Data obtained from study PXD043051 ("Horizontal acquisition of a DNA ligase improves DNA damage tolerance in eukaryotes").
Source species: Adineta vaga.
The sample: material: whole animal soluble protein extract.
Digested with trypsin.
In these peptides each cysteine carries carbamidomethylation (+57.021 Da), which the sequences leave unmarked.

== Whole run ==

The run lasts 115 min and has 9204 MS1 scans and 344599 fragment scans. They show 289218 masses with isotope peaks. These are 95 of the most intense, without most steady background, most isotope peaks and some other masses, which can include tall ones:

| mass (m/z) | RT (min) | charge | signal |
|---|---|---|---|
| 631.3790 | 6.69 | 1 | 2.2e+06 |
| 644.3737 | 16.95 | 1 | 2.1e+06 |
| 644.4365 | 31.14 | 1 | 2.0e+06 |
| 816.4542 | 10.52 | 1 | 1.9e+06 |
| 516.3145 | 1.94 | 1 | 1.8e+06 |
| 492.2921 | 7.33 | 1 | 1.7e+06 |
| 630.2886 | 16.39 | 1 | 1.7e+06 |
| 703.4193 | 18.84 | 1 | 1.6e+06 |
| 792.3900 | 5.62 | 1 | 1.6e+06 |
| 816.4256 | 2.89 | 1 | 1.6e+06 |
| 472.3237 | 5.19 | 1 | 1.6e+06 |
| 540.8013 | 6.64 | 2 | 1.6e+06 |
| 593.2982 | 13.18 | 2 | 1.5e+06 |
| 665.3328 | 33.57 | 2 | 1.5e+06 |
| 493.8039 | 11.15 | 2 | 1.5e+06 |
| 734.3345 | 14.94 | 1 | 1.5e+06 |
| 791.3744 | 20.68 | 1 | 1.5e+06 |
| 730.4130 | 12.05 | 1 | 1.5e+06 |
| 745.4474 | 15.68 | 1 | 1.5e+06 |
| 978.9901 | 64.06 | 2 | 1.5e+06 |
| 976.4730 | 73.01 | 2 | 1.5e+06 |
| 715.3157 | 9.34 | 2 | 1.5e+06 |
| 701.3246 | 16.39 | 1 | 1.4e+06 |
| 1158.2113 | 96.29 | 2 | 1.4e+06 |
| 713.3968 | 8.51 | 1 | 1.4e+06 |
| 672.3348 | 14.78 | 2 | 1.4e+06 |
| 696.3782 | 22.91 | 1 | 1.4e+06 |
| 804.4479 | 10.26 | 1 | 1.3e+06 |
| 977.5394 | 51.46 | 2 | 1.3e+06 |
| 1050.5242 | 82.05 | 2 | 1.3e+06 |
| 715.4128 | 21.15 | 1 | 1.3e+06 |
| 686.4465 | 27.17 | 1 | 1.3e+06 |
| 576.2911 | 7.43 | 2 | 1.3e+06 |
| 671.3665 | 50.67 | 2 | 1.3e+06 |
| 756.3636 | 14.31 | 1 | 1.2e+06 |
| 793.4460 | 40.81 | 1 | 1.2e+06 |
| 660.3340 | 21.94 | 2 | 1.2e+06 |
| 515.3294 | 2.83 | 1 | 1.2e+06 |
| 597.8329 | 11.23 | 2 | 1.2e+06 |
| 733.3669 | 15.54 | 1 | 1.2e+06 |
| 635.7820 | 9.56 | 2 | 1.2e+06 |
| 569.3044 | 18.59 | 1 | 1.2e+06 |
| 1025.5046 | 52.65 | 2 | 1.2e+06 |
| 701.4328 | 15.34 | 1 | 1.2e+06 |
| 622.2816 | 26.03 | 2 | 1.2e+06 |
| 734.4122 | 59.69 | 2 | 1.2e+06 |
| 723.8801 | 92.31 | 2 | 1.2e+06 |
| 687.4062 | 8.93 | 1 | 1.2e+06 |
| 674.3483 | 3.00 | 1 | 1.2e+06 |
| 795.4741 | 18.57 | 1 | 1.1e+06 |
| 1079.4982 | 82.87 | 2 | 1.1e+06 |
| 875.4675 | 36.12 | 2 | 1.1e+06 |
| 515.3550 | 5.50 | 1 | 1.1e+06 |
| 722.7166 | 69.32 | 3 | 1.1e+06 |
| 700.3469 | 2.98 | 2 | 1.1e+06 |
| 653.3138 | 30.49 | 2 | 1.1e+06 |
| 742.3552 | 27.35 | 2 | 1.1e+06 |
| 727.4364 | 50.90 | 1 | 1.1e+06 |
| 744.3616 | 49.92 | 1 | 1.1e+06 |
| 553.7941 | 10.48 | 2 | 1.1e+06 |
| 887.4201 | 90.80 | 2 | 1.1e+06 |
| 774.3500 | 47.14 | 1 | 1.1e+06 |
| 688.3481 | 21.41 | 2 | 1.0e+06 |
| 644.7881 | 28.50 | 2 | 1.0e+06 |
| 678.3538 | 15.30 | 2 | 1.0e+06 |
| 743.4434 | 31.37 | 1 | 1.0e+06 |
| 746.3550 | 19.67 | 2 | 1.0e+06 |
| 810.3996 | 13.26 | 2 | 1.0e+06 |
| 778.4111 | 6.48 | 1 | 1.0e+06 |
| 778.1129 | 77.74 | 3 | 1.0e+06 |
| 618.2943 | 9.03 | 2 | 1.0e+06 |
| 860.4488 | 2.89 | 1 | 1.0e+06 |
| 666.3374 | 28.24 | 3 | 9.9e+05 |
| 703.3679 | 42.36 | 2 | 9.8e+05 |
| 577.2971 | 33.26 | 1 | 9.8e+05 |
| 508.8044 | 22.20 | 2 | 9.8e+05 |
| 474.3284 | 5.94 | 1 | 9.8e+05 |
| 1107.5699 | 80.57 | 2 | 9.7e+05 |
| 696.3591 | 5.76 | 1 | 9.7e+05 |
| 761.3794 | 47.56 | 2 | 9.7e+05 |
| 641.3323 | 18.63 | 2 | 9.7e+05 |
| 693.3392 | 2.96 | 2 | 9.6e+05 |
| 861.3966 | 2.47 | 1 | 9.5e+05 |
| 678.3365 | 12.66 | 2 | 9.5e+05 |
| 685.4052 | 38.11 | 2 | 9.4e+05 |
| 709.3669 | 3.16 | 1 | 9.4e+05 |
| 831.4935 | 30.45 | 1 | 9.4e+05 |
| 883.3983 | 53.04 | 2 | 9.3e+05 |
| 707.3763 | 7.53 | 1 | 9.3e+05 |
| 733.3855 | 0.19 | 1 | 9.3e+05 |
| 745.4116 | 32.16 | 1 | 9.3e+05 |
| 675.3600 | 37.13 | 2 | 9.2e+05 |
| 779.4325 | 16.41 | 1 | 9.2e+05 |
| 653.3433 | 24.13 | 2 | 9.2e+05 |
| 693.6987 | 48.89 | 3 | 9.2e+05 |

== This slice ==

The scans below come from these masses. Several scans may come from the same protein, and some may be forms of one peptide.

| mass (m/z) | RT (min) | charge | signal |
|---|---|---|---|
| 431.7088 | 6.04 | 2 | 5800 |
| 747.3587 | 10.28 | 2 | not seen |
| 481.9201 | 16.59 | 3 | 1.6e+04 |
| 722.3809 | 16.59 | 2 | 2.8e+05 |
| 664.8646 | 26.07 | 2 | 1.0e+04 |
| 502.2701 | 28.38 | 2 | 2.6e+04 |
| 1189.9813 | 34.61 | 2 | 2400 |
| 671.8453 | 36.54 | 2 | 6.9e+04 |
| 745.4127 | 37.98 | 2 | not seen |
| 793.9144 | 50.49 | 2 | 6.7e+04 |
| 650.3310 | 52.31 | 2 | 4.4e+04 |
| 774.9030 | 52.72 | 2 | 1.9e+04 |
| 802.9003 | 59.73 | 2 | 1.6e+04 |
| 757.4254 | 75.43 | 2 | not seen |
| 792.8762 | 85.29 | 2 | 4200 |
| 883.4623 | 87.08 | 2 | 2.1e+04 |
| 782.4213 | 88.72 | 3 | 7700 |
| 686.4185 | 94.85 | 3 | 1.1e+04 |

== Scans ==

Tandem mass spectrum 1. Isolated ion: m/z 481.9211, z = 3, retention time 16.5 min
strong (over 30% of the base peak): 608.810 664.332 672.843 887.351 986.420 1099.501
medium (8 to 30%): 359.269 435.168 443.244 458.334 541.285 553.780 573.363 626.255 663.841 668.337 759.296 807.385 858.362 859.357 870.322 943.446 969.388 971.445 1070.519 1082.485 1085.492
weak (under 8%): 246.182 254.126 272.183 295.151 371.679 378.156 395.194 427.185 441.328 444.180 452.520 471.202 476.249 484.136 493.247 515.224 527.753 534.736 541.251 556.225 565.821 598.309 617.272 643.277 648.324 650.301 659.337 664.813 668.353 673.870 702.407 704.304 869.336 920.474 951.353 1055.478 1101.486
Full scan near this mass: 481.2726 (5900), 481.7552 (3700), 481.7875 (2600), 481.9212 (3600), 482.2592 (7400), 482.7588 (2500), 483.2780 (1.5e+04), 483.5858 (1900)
Peak assignments: 359.269 is y3+ | 371.679 is b6++ | 458.334 is y4+ | 476.249 is p-NH3+++ | 515.224 is int(NRED) | 534.736 is b9-NH3++ | 573.363 is y5+ | 608.810 is y10++ | 663.841 is y11-H2O++ | 664.332 is y11-NH3++ | 672.843 is y11++ | 702.407 is y6+ | 969.388 is b8-NH3+ | 986.420 is b8+ | 1085.492 is b9+
Best hit: VQNREDEDVVLK (prob. 99%)
From: Isochorismatase-like domain-containing protein (EDS130_LOCUS14135, A0A815I3W4, Adineta ricciae)

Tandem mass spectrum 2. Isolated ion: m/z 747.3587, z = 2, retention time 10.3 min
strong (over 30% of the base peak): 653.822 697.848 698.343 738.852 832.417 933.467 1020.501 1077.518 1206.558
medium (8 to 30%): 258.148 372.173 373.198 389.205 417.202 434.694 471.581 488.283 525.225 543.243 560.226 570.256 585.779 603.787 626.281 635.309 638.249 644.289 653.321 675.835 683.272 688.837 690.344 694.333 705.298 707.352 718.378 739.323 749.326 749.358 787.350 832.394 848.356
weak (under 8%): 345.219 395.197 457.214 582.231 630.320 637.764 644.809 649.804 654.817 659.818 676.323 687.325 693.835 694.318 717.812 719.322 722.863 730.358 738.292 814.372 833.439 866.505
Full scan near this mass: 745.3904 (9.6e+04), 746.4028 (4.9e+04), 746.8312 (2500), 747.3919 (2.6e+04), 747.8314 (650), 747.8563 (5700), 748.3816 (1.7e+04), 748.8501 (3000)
Peak assignments: 258.148 is y2-NH3+ | 389.205 is a4+ | 417.202 is b4+ | 488.283 is y4+ | 543.243 is b6-H2O+ | 603.787 is y11++ | 644.289 is b7-H2O+ | 644.809 is y12-NH3++ | 653.321 is y12++ | 653.822 is y12++ isotope | 718.378 is y6+ | 738.852 is p-NH3++ | 832.417 is y7+ | 933.467 is y8+ | 1020.501 is y9+ | 1077.518 is y10+ | 1206.558 is y11+
Best hit: STVEGSTNTENVQK (prob. 99%)
From: SNF-related serine/threonine-protein kinase (EDS130_LOCUS14814, A0A814GR25, Adineta ricciae)

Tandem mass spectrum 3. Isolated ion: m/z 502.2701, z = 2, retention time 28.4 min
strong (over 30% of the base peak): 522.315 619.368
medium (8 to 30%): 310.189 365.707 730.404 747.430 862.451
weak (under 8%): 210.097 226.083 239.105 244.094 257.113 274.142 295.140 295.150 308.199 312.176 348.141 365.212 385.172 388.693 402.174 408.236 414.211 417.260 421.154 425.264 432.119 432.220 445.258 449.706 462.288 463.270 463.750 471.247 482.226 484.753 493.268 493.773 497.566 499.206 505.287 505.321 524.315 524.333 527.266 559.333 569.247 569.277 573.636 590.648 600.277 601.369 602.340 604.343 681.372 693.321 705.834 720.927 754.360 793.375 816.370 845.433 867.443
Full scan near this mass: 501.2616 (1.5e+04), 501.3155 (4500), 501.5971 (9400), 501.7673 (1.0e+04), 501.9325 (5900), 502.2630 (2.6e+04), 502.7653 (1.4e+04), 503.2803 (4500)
Peak assignments: 239.105 is b2-H2O+ | 244.094 is int(DQ) | 257.113 is b2+ | 295.150 is y2-NH3+ | 308.199 is int(PPL) | 310.189 is y5++ | 312.176 is y2+ | 365.707 is y6-NH3++ | 385.172 is b3+ | 408.236 is y3-NH3+ | 425.264 is y3+ | 445.258 is int(PPLH) | 482.226 is b4+ | 493.268 is p-H2O++ | 505.287 is y4-NH3+ | 522.315 is y4+ | 602.340 is y5-NH3+ | 619.368 is y5+ | 730.404 is y6-NH3+ | 747.430 is y6+ | 845.433 is y7-NH3+ | 862.451 is y7+
Best hit: (ac)-VDQPPLHR (prob. 99%)
From: Isochorismatase-like domain-containing protein (EDS130_LOCUS14135, A0A815I3W4, Adineta ricciae)

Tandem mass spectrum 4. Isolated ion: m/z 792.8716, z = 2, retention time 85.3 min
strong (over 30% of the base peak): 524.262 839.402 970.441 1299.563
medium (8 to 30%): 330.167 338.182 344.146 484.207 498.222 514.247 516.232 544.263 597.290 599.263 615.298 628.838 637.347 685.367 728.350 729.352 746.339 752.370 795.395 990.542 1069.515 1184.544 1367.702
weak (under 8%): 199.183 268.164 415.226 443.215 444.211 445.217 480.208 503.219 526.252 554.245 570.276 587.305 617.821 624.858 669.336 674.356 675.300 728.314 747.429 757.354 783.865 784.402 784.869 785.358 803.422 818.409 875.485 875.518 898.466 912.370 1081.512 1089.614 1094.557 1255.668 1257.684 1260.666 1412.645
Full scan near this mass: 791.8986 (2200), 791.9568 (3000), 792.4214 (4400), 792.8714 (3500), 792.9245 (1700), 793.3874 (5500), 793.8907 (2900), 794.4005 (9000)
Peak assignments: 338.182 is y2+ | 344.146 is int(DEV) | 498.222 is b5-H2O+ | 516.232 is b5+ | 524.262 is y3+ | 526.252 is y8-H2O++ | 587.305 is a6+ | 597.290 is b6-H2O+ | 615.298 is b6+ | 637.347 is y4+ | 746.339 is b7+ | 752.370 is y5+ | 757.354 is y12++ | 783.865 is p-H2O++ | 839.402 is y6+ | 970.441 is y7+ | 1069.515 is y8+
Best hit: ASLDEVMSDIWYR (prob. 99%)
From: SNF-related serine/threonine-protein kinase (EDS130_LOCUS14814, A0A814GR25, Adineta ricciae)

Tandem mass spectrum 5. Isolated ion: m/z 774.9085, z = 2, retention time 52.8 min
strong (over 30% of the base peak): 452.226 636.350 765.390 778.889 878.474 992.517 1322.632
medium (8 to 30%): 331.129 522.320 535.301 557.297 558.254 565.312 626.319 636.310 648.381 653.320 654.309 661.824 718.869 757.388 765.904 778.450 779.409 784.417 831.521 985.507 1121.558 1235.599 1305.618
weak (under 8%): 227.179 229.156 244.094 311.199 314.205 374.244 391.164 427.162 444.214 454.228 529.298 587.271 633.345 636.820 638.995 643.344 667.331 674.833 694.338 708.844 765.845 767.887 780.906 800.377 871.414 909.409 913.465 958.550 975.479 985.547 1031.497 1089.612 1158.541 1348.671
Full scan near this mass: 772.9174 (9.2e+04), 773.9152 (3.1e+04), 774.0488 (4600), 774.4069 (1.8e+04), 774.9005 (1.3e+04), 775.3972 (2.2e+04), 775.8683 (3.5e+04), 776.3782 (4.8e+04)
Peak assignments: 227.179 is b2+ | 244.094 is int(NE) | 314.205 is b3+ | 452.226 is y3+ | 529.298 is a5+ | 557.297 is b5+ | 565.312 is y4+ | 636.350 is y5+ | 653.320 is b6-H2O+ | 654.309 is b6-NH3+ | 661.824 is y11++ | 765.390 is y6+ | 765.904 is p-H2O++ | 784.417 is b7+ | 878.474 is y7+ | 913.465 is b8+ | 975.479 is y8-NH3+ | 992.517 is y8+ | 1121.558 is y9+ | 1235.599 is y10+ | 1305.618 is y11-NH3+ | 1322.632 is y11+
Best hit: ILSNENLEAIYNR (prob. 99%)
From: RNA 2-O ribose methyltransferase substrate binding domain-containing protein (EDS130_LOCUS2431, A0A813PEJ3, Adineta ricciae)

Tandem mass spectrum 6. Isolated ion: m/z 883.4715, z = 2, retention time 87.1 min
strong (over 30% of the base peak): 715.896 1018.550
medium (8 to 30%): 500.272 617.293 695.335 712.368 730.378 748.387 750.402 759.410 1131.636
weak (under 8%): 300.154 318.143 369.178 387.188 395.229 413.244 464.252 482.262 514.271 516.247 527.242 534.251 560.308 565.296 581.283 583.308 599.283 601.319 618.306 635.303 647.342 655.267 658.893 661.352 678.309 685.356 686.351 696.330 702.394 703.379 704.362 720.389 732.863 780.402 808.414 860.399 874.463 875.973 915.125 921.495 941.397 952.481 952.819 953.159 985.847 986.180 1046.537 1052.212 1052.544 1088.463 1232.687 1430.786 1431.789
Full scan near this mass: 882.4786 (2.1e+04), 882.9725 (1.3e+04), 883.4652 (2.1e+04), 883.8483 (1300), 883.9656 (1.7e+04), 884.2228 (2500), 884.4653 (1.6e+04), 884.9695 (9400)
Peak assignments: 300.154 is int(PTT) | 318.143 is b3-H2O+ | 387.188 is int(TSPT) | 516.247 is b5-H2O+ | 534.251 is b5+ | 581.283 is y4+ | 617.293 is b6-H2O+ | 635.303 is b6+ | 678.309 is y5-NH3+ | 695.335 is y5+ | 715.896 is y12++ | 720.389 is a7+ | 730.378 is b7-H2O+ | 748.387 is b7+ | 750.402 is y13-H2O++ | 759.410 is y13++ | 808.414 is y6+ | 874.463 is p-H2O++ | 921.495 is y7+ | 1018.550 is y8+ | 1131.636 is y9+ | 1232.687 is y10+ | 1430.786 is y12+ | 1431.789 is y12+ isotope
Best hit: FTSPTTLPLINFMQR (prob. 99%)
From: Nucleolar complex protein 2 homolog (EDS130_LOCUS32227, A0A815FYI8, Adineta ricciae)

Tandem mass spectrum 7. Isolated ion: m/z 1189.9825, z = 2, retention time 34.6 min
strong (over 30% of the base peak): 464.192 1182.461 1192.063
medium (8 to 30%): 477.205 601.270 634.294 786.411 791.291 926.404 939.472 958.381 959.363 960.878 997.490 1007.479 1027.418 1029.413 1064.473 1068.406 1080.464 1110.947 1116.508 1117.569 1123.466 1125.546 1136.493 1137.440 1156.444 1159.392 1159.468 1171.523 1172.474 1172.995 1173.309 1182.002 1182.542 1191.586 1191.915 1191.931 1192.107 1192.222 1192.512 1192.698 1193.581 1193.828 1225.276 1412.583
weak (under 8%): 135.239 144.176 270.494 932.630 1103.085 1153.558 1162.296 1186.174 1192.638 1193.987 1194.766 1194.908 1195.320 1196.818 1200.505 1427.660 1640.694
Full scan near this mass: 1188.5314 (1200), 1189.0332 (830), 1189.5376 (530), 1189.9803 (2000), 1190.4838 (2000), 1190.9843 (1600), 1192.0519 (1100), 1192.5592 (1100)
Peak assignments: nothing assigned
Best hit: none found

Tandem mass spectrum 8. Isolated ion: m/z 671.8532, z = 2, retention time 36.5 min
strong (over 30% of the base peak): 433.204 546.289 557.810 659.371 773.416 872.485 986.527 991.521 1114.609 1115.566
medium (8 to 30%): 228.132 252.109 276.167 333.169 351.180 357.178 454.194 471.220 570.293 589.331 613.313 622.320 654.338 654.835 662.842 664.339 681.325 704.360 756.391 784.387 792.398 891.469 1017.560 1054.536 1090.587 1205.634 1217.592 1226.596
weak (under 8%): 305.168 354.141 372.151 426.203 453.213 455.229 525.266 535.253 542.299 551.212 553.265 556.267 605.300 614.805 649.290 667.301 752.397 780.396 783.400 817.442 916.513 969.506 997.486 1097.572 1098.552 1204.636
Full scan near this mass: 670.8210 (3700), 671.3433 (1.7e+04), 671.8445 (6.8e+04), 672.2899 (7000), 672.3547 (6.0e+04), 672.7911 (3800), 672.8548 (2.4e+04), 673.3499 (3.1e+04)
Peak assignments: 228.132 is b2+ | 354.141 is int(QEN-H2O) | 357.178 is b3+ | 372.151 is int(QEN) | 433.204 is y3+ | 453.213 is b4-H2O+ | 454.194 is b4-NH3+ | 471.220 is b4+ | 546.289 is y4+ | 553.265 is b5-NH3+ | 570.293 is b5+ | 613.313 is y10-H2O++ | 622.320 is y10++ | 659.371 is y5+ | 662.842 is p-H2O++ | 667.301 is b6-NH3+ | 756.391 is y6-NH3+ | 773.416 is y6+ | 780.396 is b7-NH3+ | 872.485 is y7+ | 969.506 is y8-NH3+ | 986.527 is y8+ | 1098.552 is y9-NH3+ | 1115.566 is y9+ | 1226.596 is y10-NH3+
Best hit: VQENVNLIEER (prob. 99%)
From: Nucleolar complex protein 2 homolog (EDS130_LOCUS32227, A0A815FYI8, Adineta ricciae)
Likely co-fragmented peptide: HNVPGLYGIDTR [z=2] - 252.109 is b2+ | 276.167 is y2+ | 351.180 is b3+ | 991.521 is y9+ | 1090.587 is y10+ | 1204.636 is y11+

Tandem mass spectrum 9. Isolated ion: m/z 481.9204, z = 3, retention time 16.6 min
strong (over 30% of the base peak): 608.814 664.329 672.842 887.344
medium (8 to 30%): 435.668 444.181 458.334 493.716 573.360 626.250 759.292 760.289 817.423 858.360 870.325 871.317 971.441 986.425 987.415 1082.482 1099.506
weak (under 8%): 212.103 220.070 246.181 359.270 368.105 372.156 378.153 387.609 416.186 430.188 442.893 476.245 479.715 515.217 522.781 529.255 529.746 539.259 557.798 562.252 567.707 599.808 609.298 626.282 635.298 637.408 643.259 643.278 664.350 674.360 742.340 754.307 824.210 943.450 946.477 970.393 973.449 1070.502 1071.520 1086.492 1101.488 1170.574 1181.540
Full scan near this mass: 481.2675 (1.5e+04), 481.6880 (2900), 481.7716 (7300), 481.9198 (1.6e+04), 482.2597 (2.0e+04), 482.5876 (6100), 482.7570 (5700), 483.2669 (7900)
Same precursor as scan 1 and at about the same time. Shared peaks include scan 1's b8+, y3+, y4+, y5+, y10++ and y11++.
Peak assignments: 359.270 is y3+ | 458.334 is y4+ | 476.245 is p-NH3+++ | 493.716 is b8++ | 573.360 is y5+ | 599.808 is y10-H2O++ | 608.814 is y10++ | 664.329 is y11-NH3++ | 672.842 is y11++ | 742.340 is b6+ | 817.423 is y7+ | 946.477 is y8+ | 986.425 is b8+
Best hit: VQNREDEDVVLK (prob. 99%)
From: Isochorismatase-like domain-containing protein (EDS130_LOCUS14135, A0A815I3W4, Adineta ricciae)

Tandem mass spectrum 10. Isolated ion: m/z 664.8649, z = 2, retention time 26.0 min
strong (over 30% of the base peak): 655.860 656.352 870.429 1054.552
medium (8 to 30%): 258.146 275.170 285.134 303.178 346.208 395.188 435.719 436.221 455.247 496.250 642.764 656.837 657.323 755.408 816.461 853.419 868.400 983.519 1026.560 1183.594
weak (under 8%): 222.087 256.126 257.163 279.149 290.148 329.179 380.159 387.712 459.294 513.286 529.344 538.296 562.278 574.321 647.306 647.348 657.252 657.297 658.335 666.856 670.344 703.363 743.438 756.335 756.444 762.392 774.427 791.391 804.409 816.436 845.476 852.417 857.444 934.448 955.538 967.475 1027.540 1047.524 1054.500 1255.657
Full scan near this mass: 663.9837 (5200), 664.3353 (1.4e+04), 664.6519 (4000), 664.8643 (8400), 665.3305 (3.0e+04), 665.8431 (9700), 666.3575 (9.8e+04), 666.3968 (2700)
Peak assignments: 258.146 is y2-NH3+ | 275.170 is y2+ | 279.149 is y5-NH3++ | 329.179 is y3-NH3+ | 346.208 is y3+ | 435.719 is b7++ | 459.294 is y4+ | 496.250 is b4-NH3+ | 513.286 is b4+ | 574.321 is y5+ | 655.860 is p-H2O++ | 656.352 is p-NH3++ | 703.363 is y6+ | 755.408 is b6+ | 816.436 is y7+ | 852.417 is b7-H2O+ | 853.419 is b7-NH3+ | 870.429 is b7+ | 983.519 is b8+ | 1026.560 is y9-H2O+ | 1027.540 is y9-NH3+ | 1054.552 is b9+
Best hit: QREVLEDIAQK (prob. 99%)
From: Nucleolar complex protein 2 homolog (EDS130_LOCUS32227, A0A815FYI8, Adineta ricciae)

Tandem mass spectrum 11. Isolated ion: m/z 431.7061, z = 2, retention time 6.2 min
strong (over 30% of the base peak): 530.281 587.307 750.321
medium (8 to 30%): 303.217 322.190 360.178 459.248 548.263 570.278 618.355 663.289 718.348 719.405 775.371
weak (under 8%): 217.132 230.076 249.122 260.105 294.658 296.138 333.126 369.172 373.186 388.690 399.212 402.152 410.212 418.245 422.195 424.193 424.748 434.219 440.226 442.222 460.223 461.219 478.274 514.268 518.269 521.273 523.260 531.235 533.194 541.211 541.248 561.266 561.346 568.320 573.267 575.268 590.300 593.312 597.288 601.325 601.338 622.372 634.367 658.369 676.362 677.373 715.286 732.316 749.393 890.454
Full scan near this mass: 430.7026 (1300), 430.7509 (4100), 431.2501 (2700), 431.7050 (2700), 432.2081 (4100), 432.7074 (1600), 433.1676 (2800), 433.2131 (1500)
Peak assignments: 260.105 is int(MGA) | 322.190 is y2+ | 333.126 is b4+ | 442.222 is y3-NH3+ | 459.248 is y3+ | 530.281 is y4+ | 541.211 is b6+ | 570.278 is y5-NH3+ | 587.307 is y5+ | 718.348 is y6+ | 775.371 is y7+
Best hit: SGMGAHFR (prob. 99%)
From: RNA 2-O ribose methyltransferase substrate binding domain-containing protein (EDS130_LOCUS2431, A0A813PEJ3, Adineta ricciae)

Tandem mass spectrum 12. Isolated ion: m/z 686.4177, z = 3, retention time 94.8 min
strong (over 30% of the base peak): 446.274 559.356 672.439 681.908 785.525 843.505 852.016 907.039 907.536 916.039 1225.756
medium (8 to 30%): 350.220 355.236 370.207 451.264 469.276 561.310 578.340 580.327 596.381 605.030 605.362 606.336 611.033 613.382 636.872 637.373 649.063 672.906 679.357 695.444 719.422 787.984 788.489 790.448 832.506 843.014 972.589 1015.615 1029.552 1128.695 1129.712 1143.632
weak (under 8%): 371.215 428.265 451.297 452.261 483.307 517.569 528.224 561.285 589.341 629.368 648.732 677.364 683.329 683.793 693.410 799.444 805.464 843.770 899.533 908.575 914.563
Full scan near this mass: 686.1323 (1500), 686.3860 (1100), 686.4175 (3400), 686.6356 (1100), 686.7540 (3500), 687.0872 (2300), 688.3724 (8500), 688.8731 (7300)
Peak assignments: 350.220 is int(LVH) | 355.236 is b3+ | 370.207 is int(IQQ) | 428.265 is y4-H2O+ | 446.274 is y4+ | 469.276 is int(QQLV) | 559.356 is y5+ | 596.381 is b5+ | 611.033 is y16+++ | 613.382 is y11++ | 636.872 is b11++ | 672.439 is y6+ | 672.906 is y12-H2O++ | 681.908 is y12++ | 693.410 is b12++ | 695.444 is b6+ | 785.525 is y7+ | 787.984 is y14++ | 788.489 is y14++ isotope | 832.506 is b7+ | 843.014 is y15-H2O++ | 843.505 is y15-NH3++ | 852.016 is y15++ | 907.039 is y16-H2O++ | 907.536 is y16-NH3++ | 914.563 is y8+ | 916.039 is y16++ | 972.589 is y17++ | 1015.615 is y9+ | 1128.695 is y10+ | 1225.756 is y11+
Best hit: LIQQLVHPLTELIIGTIR (prob. 99%)
From: Nucleolar complex protein 2 homolog (EDS130_LOCUS32227, A0A815FYI8, Adineta ricciae)

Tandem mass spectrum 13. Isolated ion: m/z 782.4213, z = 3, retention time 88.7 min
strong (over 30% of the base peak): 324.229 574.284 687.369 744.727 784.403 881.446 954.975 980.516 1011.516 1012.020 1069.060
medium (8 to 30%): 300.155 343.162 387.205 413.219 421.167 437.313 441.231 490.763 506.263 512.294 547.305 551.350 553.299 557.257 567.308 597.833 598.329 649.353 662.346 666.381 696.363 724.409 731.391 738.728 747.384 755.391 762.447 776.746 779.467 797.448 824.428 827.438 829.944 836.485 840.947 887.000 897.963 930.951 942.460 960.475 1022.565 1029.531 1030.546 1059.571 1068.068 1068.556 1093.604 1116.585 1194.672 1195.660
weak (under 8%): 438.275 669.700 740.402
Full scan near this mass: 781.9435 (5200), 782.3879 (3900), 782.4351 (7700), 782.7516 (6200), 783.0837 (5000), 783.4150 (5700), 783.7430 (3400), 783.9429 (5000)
Peak assignments: nothing assigned
Best hit: unknown

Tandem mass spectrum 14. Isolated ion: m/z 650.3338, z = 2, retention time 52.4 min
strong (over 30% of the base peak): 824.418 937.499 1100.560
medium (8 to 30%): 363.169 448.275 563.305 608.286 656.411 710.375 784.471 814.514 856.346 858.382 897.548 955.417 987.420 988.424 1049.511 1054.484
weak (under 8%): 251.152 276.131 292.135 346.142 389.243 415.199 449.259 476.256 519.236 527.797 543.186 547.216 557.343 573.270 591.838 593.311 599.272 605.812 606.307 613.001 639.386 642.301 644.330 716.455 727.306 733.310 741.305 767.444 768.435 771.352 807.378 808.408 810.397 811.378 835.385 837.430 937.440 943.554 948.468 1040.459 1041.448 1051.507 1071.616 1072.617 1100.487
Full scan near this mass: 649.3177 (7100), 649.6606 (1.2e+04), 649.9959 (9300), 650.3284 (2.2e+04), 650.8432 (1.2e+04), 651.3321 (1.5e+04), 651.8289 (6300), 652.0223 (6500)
Peak assignments: 346.142 is b3-NH3+ | 363.169 is b3+ | 448.275 is y4+ | 476.256 is b4+ | 563.305 is y5+ | 573.270 is b5-NH3+ | 605.812 is y10-H2O++ | 606.307 is y10-NH3++ | 710.375 is y6+ | 807.378 is y7-NH3+ | 824.418 is y7+ | 937.499 is y8+ | 1040.459 is b9+ | 1100.560 is y9+
Best hit: AQYINFDTSLK (prob. 99%)
From: Nucleolar complex protein 2 homolog (EDS130_LOCUS32227, A0A815FYI8, Adineta ricciae)

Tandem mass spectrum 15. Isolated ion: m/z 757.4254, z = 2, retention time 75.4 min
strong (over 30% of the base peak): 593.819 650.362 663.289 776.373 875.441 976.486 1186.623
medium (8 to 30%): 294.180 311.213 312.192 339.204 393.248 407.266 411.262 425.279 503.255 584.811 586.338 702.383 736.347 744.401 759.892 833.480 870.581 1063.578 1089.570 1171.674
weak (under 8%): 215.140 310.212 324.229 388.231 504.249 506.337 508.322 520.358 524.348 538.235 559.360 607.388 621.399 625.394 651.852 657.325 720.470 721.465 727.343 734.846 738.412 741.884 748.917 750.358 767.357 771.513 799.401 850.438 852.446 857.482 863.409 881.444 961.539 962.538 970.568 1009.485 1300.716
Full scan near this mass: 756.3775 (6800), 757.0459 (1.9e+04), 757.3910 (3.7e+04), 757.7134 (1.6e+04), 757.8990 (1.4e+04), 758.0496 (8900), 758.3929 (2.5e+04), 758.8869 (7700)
Peak assignments: 215.140 is b2+ | 294.180 is int(TLP-H2O) | 310.212 is b3-H2O+ | 312.192 is int(TLP) | 324.229 is int(LPI) | 388.231 is y3+ | 407.266 is b4-H2O+ | 411.262 is int(PITV) | 425.279 is b4+ | 503.255 is y4+ | 520.358 is b5-H2O+ | 524.348 is int(PITVI) | 584.811 is y10-H2O++ | 593.819 is y10++ | 621.399 is b6-H2O+ | 650.362 is y11++ | 663.289 is y5+ | 720.470 is b7-H2O+ | 748.917 is p-NH3++ | 776.373 is y6+ | 875.441 is y7+ | 976.486 is y8+ | 1089.570 is y9+ | 1186.623 is y10+
Best hit: ITLPITVICDNVR (prob. 99%)
From: RNA 2-O ribose methyltransferase substrate binding domain-containing protein (EDS130_LOCUS2431, A0A813PEJ3, Adineta ricciae)

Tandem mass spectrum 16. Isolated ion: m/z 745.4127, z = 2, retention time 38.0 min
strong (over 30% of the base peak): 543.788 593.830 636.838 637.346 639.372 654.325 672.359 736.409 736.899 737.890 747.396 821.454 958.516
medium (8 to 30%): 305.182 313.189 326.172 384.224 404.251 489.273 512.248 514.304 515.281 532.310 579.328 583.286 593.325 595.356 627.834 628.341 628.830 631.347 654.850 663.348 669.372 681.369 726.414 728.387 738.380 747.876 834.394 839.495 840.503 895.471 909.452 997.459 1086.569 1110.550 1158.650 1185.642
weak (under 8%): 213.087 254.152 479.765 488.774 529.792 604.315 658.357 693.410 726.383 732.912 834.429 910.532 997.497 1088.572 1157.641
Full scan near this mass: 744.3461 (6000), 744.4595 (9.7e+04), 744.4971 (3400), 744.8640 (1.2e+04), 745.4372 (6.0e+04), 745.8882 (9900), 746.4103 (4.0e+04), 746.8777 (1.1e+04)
Peak assignments: 213.087 is b2+ | 305.182 is y3+ | 326.172 is b3+ | 404.251 is y4+ | 479.765 is b8++ | 514.304 is y5-H2O+ | 515.281 is y5-NH3+ | 532.310 is y5+ | 543.788 is b9++ | 593.325 is b10++ | 593.830 is b10++ isotope | 595.356 is b5+ | 627.834 is b11-H2O++ | 628.341 is b11-H2O++ isotope | 636.838 is b11++ | 637.346 is b11++ isotope | 639.372 is y11++ | 663.348 is b12-H2O++ | 669.372 is y6+ | 672.359 is b12++ | 736.409 is p-H2O++ | 736.899 is p-NH3++ | 821.454 is b7+ | 895.471 is y8+ | 958.516 is b8+ | 1086.569 is b9+ | 1157.641 is a10+ | 1158.650 is a10+ isotope | 1185.642 is b10+
Best hit: PDLIRPEHQVSAK (prob. 99%)
From: Nucleolar complex protein 2 homolog (EDS130_LOCUS32227, A0A815FYI8, Adineta ricciae)

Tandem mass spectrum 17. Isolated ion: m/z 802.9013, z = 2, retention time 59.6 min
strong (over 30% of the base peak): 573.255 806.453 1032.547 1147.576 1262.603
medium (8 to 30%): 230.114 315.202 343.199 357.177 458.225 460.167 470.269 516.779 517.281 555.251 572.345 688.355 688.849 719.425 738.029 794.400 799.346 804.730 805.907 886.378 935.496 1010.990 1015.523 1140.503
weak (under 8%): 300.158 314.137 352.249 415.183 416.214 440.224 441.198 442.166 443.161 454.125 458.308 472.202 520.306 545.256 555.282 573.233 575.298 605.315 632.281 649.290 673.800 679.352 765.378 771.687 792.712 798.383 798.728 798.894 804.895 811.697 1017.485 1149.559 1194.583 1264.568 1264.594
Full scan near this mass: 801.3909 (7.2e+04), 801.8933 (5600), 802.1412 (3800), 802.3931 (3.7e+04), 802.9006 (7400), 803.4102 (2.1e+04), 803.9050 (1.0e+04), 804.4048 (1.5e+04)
Peak assignments: 230.114 is b3+ | 300.158 is int(AID) | 314.137 is int(PES) | 315.202 is a4+ | 343.199 is b4+ | 357.177 is int(GAID) | 415.183 is int(AIDD) | 441.198 is int(IDDP) | 458.225 is b5+ | 458.308 is y4+ | 516.779 is y9++ | 545.256 is a6+ | 572.345 is y5+ | 573.255 is b6+ | 679.352 is y12-H2O++ | 688.355 is y12++ | 719.425 is y6+ | 799.346 is b8+ | 806.453 is y7+ | 886.378 is b9+ | 935.496 is y8+ | 1015.523 is y9-NH3+ | 1032.547 is y9+ | 1147.576 is y10+ | 1262.603 is y11+
Best hit: TGAIDDPESFNAIVR (prob. 99%)
From: Nucleolar complex protein 2 homolog (EDS130_LOCUS32227, A0A815FYI8, Adineta ricciae)

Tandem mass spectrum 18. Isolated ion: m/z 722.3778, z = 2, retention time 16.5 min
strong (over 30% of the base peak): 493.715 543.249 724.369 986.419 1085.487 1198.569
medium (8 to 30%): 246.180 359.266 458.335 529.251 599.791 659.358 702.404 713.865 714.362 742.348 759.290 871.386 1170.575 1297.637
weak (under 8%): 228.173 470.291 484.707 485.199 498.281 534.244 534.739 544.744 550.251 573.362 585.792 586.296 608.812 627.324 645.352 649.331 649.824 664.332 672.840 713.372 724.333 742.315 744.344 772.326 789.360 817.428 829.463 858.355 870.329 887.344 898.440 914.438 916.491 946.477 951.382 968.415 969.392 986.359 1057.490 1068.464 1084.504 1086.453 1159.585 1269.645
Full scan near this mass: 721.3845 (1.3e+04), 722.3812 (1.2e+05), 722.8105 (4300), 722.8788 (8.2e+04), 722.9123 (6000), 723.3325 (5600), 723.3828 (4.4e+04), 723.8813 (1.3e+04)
Peak assignments: 246.180 is y2+ | 359.266 is y3+ | 458.335 is y4+ | 484.707 is b8-H2O++ | 485.199 is b8-NH3++ | 493.715 is b8++ | 498.281 is b4+ | 534.244 is b9-H2O++ | 534.739 is b9-NH3++ | 543.249 is b9++ | 573.362 is y5+ | 599.791 is b10++ | 608.812 is y10++ | 627.324 is b5+ | 649.331 is b11++ | 664.332 is y11-NH3++ | 672.840 is y11++ | 702.404 is y6+ | 713.372 is p-H2O++ | 713.865 is p-NH3++ | 714.362 is p-NH3++ isotope | 724.333 is b6-H2O+ | 742.348 is b6+ | 817.428 is y7+ | 871.386 is b7+ | 946.477 is y8+ | 968.415 is b8-H2O+ | 969.392 is b8-NH3+ | 986.419 is b8+ | 1057.490 is a9+ | 1068.464 is b9-NH3+ | 1085.487 is b9+ | 1170.575 is a10+ | 1198.569 is b10+ | 1269.645 is a11+ | 1297.637 is b11+
Best hit: VQNREDEDVLVK (prob. 70%) or VQNREDEDVVLK (prob. 5%)
These differ by one swap of neighbours.

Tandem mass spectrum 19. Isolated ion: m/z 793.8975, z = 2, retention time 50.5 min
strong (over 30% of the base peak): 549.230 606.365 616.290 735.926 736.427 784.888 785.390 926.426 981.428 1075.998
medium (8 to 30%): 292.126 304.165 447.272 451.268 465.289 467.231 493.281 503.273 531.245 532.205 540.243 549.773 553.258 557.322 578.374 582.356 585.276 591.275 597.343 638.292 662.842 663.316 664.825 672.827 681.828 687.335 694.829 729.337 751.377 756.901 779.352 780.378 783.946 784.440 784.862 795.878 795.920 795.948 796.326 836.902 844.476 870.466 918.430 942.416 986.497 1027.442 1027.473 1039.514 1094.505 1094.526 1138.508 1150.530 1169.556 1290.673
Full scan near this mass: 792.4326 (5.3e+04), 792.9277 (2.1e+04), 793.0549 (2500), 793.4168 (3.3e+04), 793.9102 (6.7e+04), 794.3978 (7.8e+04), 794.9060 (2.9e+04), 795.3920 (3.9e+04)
Peak assignments: 304.165 is y2+ | 493.281 is b4+ | 606.365 is b5+ | 616.290 is y10++ | 672.827 is y11++ | 784.888 is p-H2O++ | 785.390 is p-NH3++ | 981.428 is y8+ | 1094.505 is y9+
Best hit: ELIHIWSTSTDER (prob. 90%)
From: Nucleolar complex protein 2 homolog (EDS130_LOCUS32227, A0A815FYI8, Adineta ricciae)

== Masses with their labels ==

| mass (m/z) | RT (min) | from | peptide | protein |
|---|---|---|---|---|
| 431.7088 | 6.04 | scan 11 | SGMGAHFR | RNA 2-O ribose methyltransferase substrate binding domain-containing protein (A0A813PEJ3) |
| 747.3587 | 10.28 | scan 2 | STVEGSTNTENVQK | SNF-related serine/threonine-protein kinase (A0A814GR25) |
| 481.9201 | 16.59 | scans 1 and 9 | VQNREDEDVVLK | Isochorismatase-like domain-containing protein (A0A815I3W4) |
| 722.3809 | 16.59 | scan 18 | VQNREDEDVLVK (uncertain) | - |
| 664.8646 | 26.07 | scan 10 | QREVLEDIAQK | Nucleolar complex protein 2 homolog (A0A815FYI8) |
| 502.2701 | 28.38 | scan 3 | (ac)-VDQPPLHR | Isochorismatase-like domain-containing protein (A0A815I3W4) |
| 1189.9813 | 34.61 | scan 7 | unassigned | - |
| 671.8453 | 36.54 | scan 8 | VQENVNLIEER | Nucleolar complex protein 2 homolog (A0A815FYI8) |
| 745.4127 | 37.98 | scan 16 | PDLIRPEHQVSAK | Nucleolar complex protein 2 homolog (A0A815FYI8) |
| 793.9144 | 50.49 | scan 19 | ELIHIWSTSTDER | Nucleolar complex protein 2 homolog (A0A815FYI8) |
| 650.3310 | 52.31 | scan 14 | AQYINFDTSLK | Nucleolar complex protein 2 homolog (A0A815FYI8) |
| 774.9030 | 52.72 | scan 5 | ILSNENLEAIYNR | RNA 2-O ribose methyltransferase substrate binding domain-containing protein (A0A813PEJ3) |
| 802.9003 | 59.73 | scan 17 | TGAIDDPESFNAIVR | Nucleolar complex protein 2 homolog (A0A815FYI8) |
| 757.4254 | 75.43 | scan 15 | ITLPITVICDNVR | RNA 2-O ribose methyltransferase substrate binding domain-containing protein (A0A813PEJ3) |
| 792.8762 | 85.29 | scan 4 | ASLDEVMSDIWYR | SNF-related serine/threonine-protein kinase (A0A814GR25) |
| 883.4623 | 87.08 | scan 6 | FTSPTTLPLINFMQR | Nucleolar complex protein 2 homolog (A0A815FYI8) |
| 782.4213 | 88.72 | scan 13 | unassigned | - |
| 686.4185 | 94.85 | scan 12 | LIQQLVHPLTELIIGTIR | Nucleolar complex protein 2 homolog (A0A815FYI8) |

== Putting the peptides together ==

- Scans 1, 3 and 9: 2 peptides of Isochorismatase-like domain-containing protein (EDS130_LOCUS14135, A0A815I3W4, Adineta ricciae). These scans cover residues 2-9 and 108-119 of its 219 residues.
- Scans 2 and 4: 2 peptides of SNF-related serine/threonine-protein kinase (EDS130_LOCUS14814, A0A814GR25, Adineta ricciae). These scans cover residues 260-272 and 858-871 of its 887 residues.
- Scans 5, 11 and 15: 3 peptides of RNA 2-O ribose methyltransferase substrate binding domain-containing protein (EDS130_LOCUS2431, A0A813PEJ3, Adineta ricciae). These scans cover residues 70-82, 220-232 and 269-276 of its 447 residues.
- Scans 6, 8, 10, 12, 14, 16, 17 and 19: 8 peptides of Nucleolar complex protein 2 homolog (EDS130_LOCUS32227, A0A815FYI8, Adineta ricciae). These scans cover residues 160-174, 260-272, 310-324, 393-410, 465-475, 545-555, 597-607 and 619-631 of its 739 residues.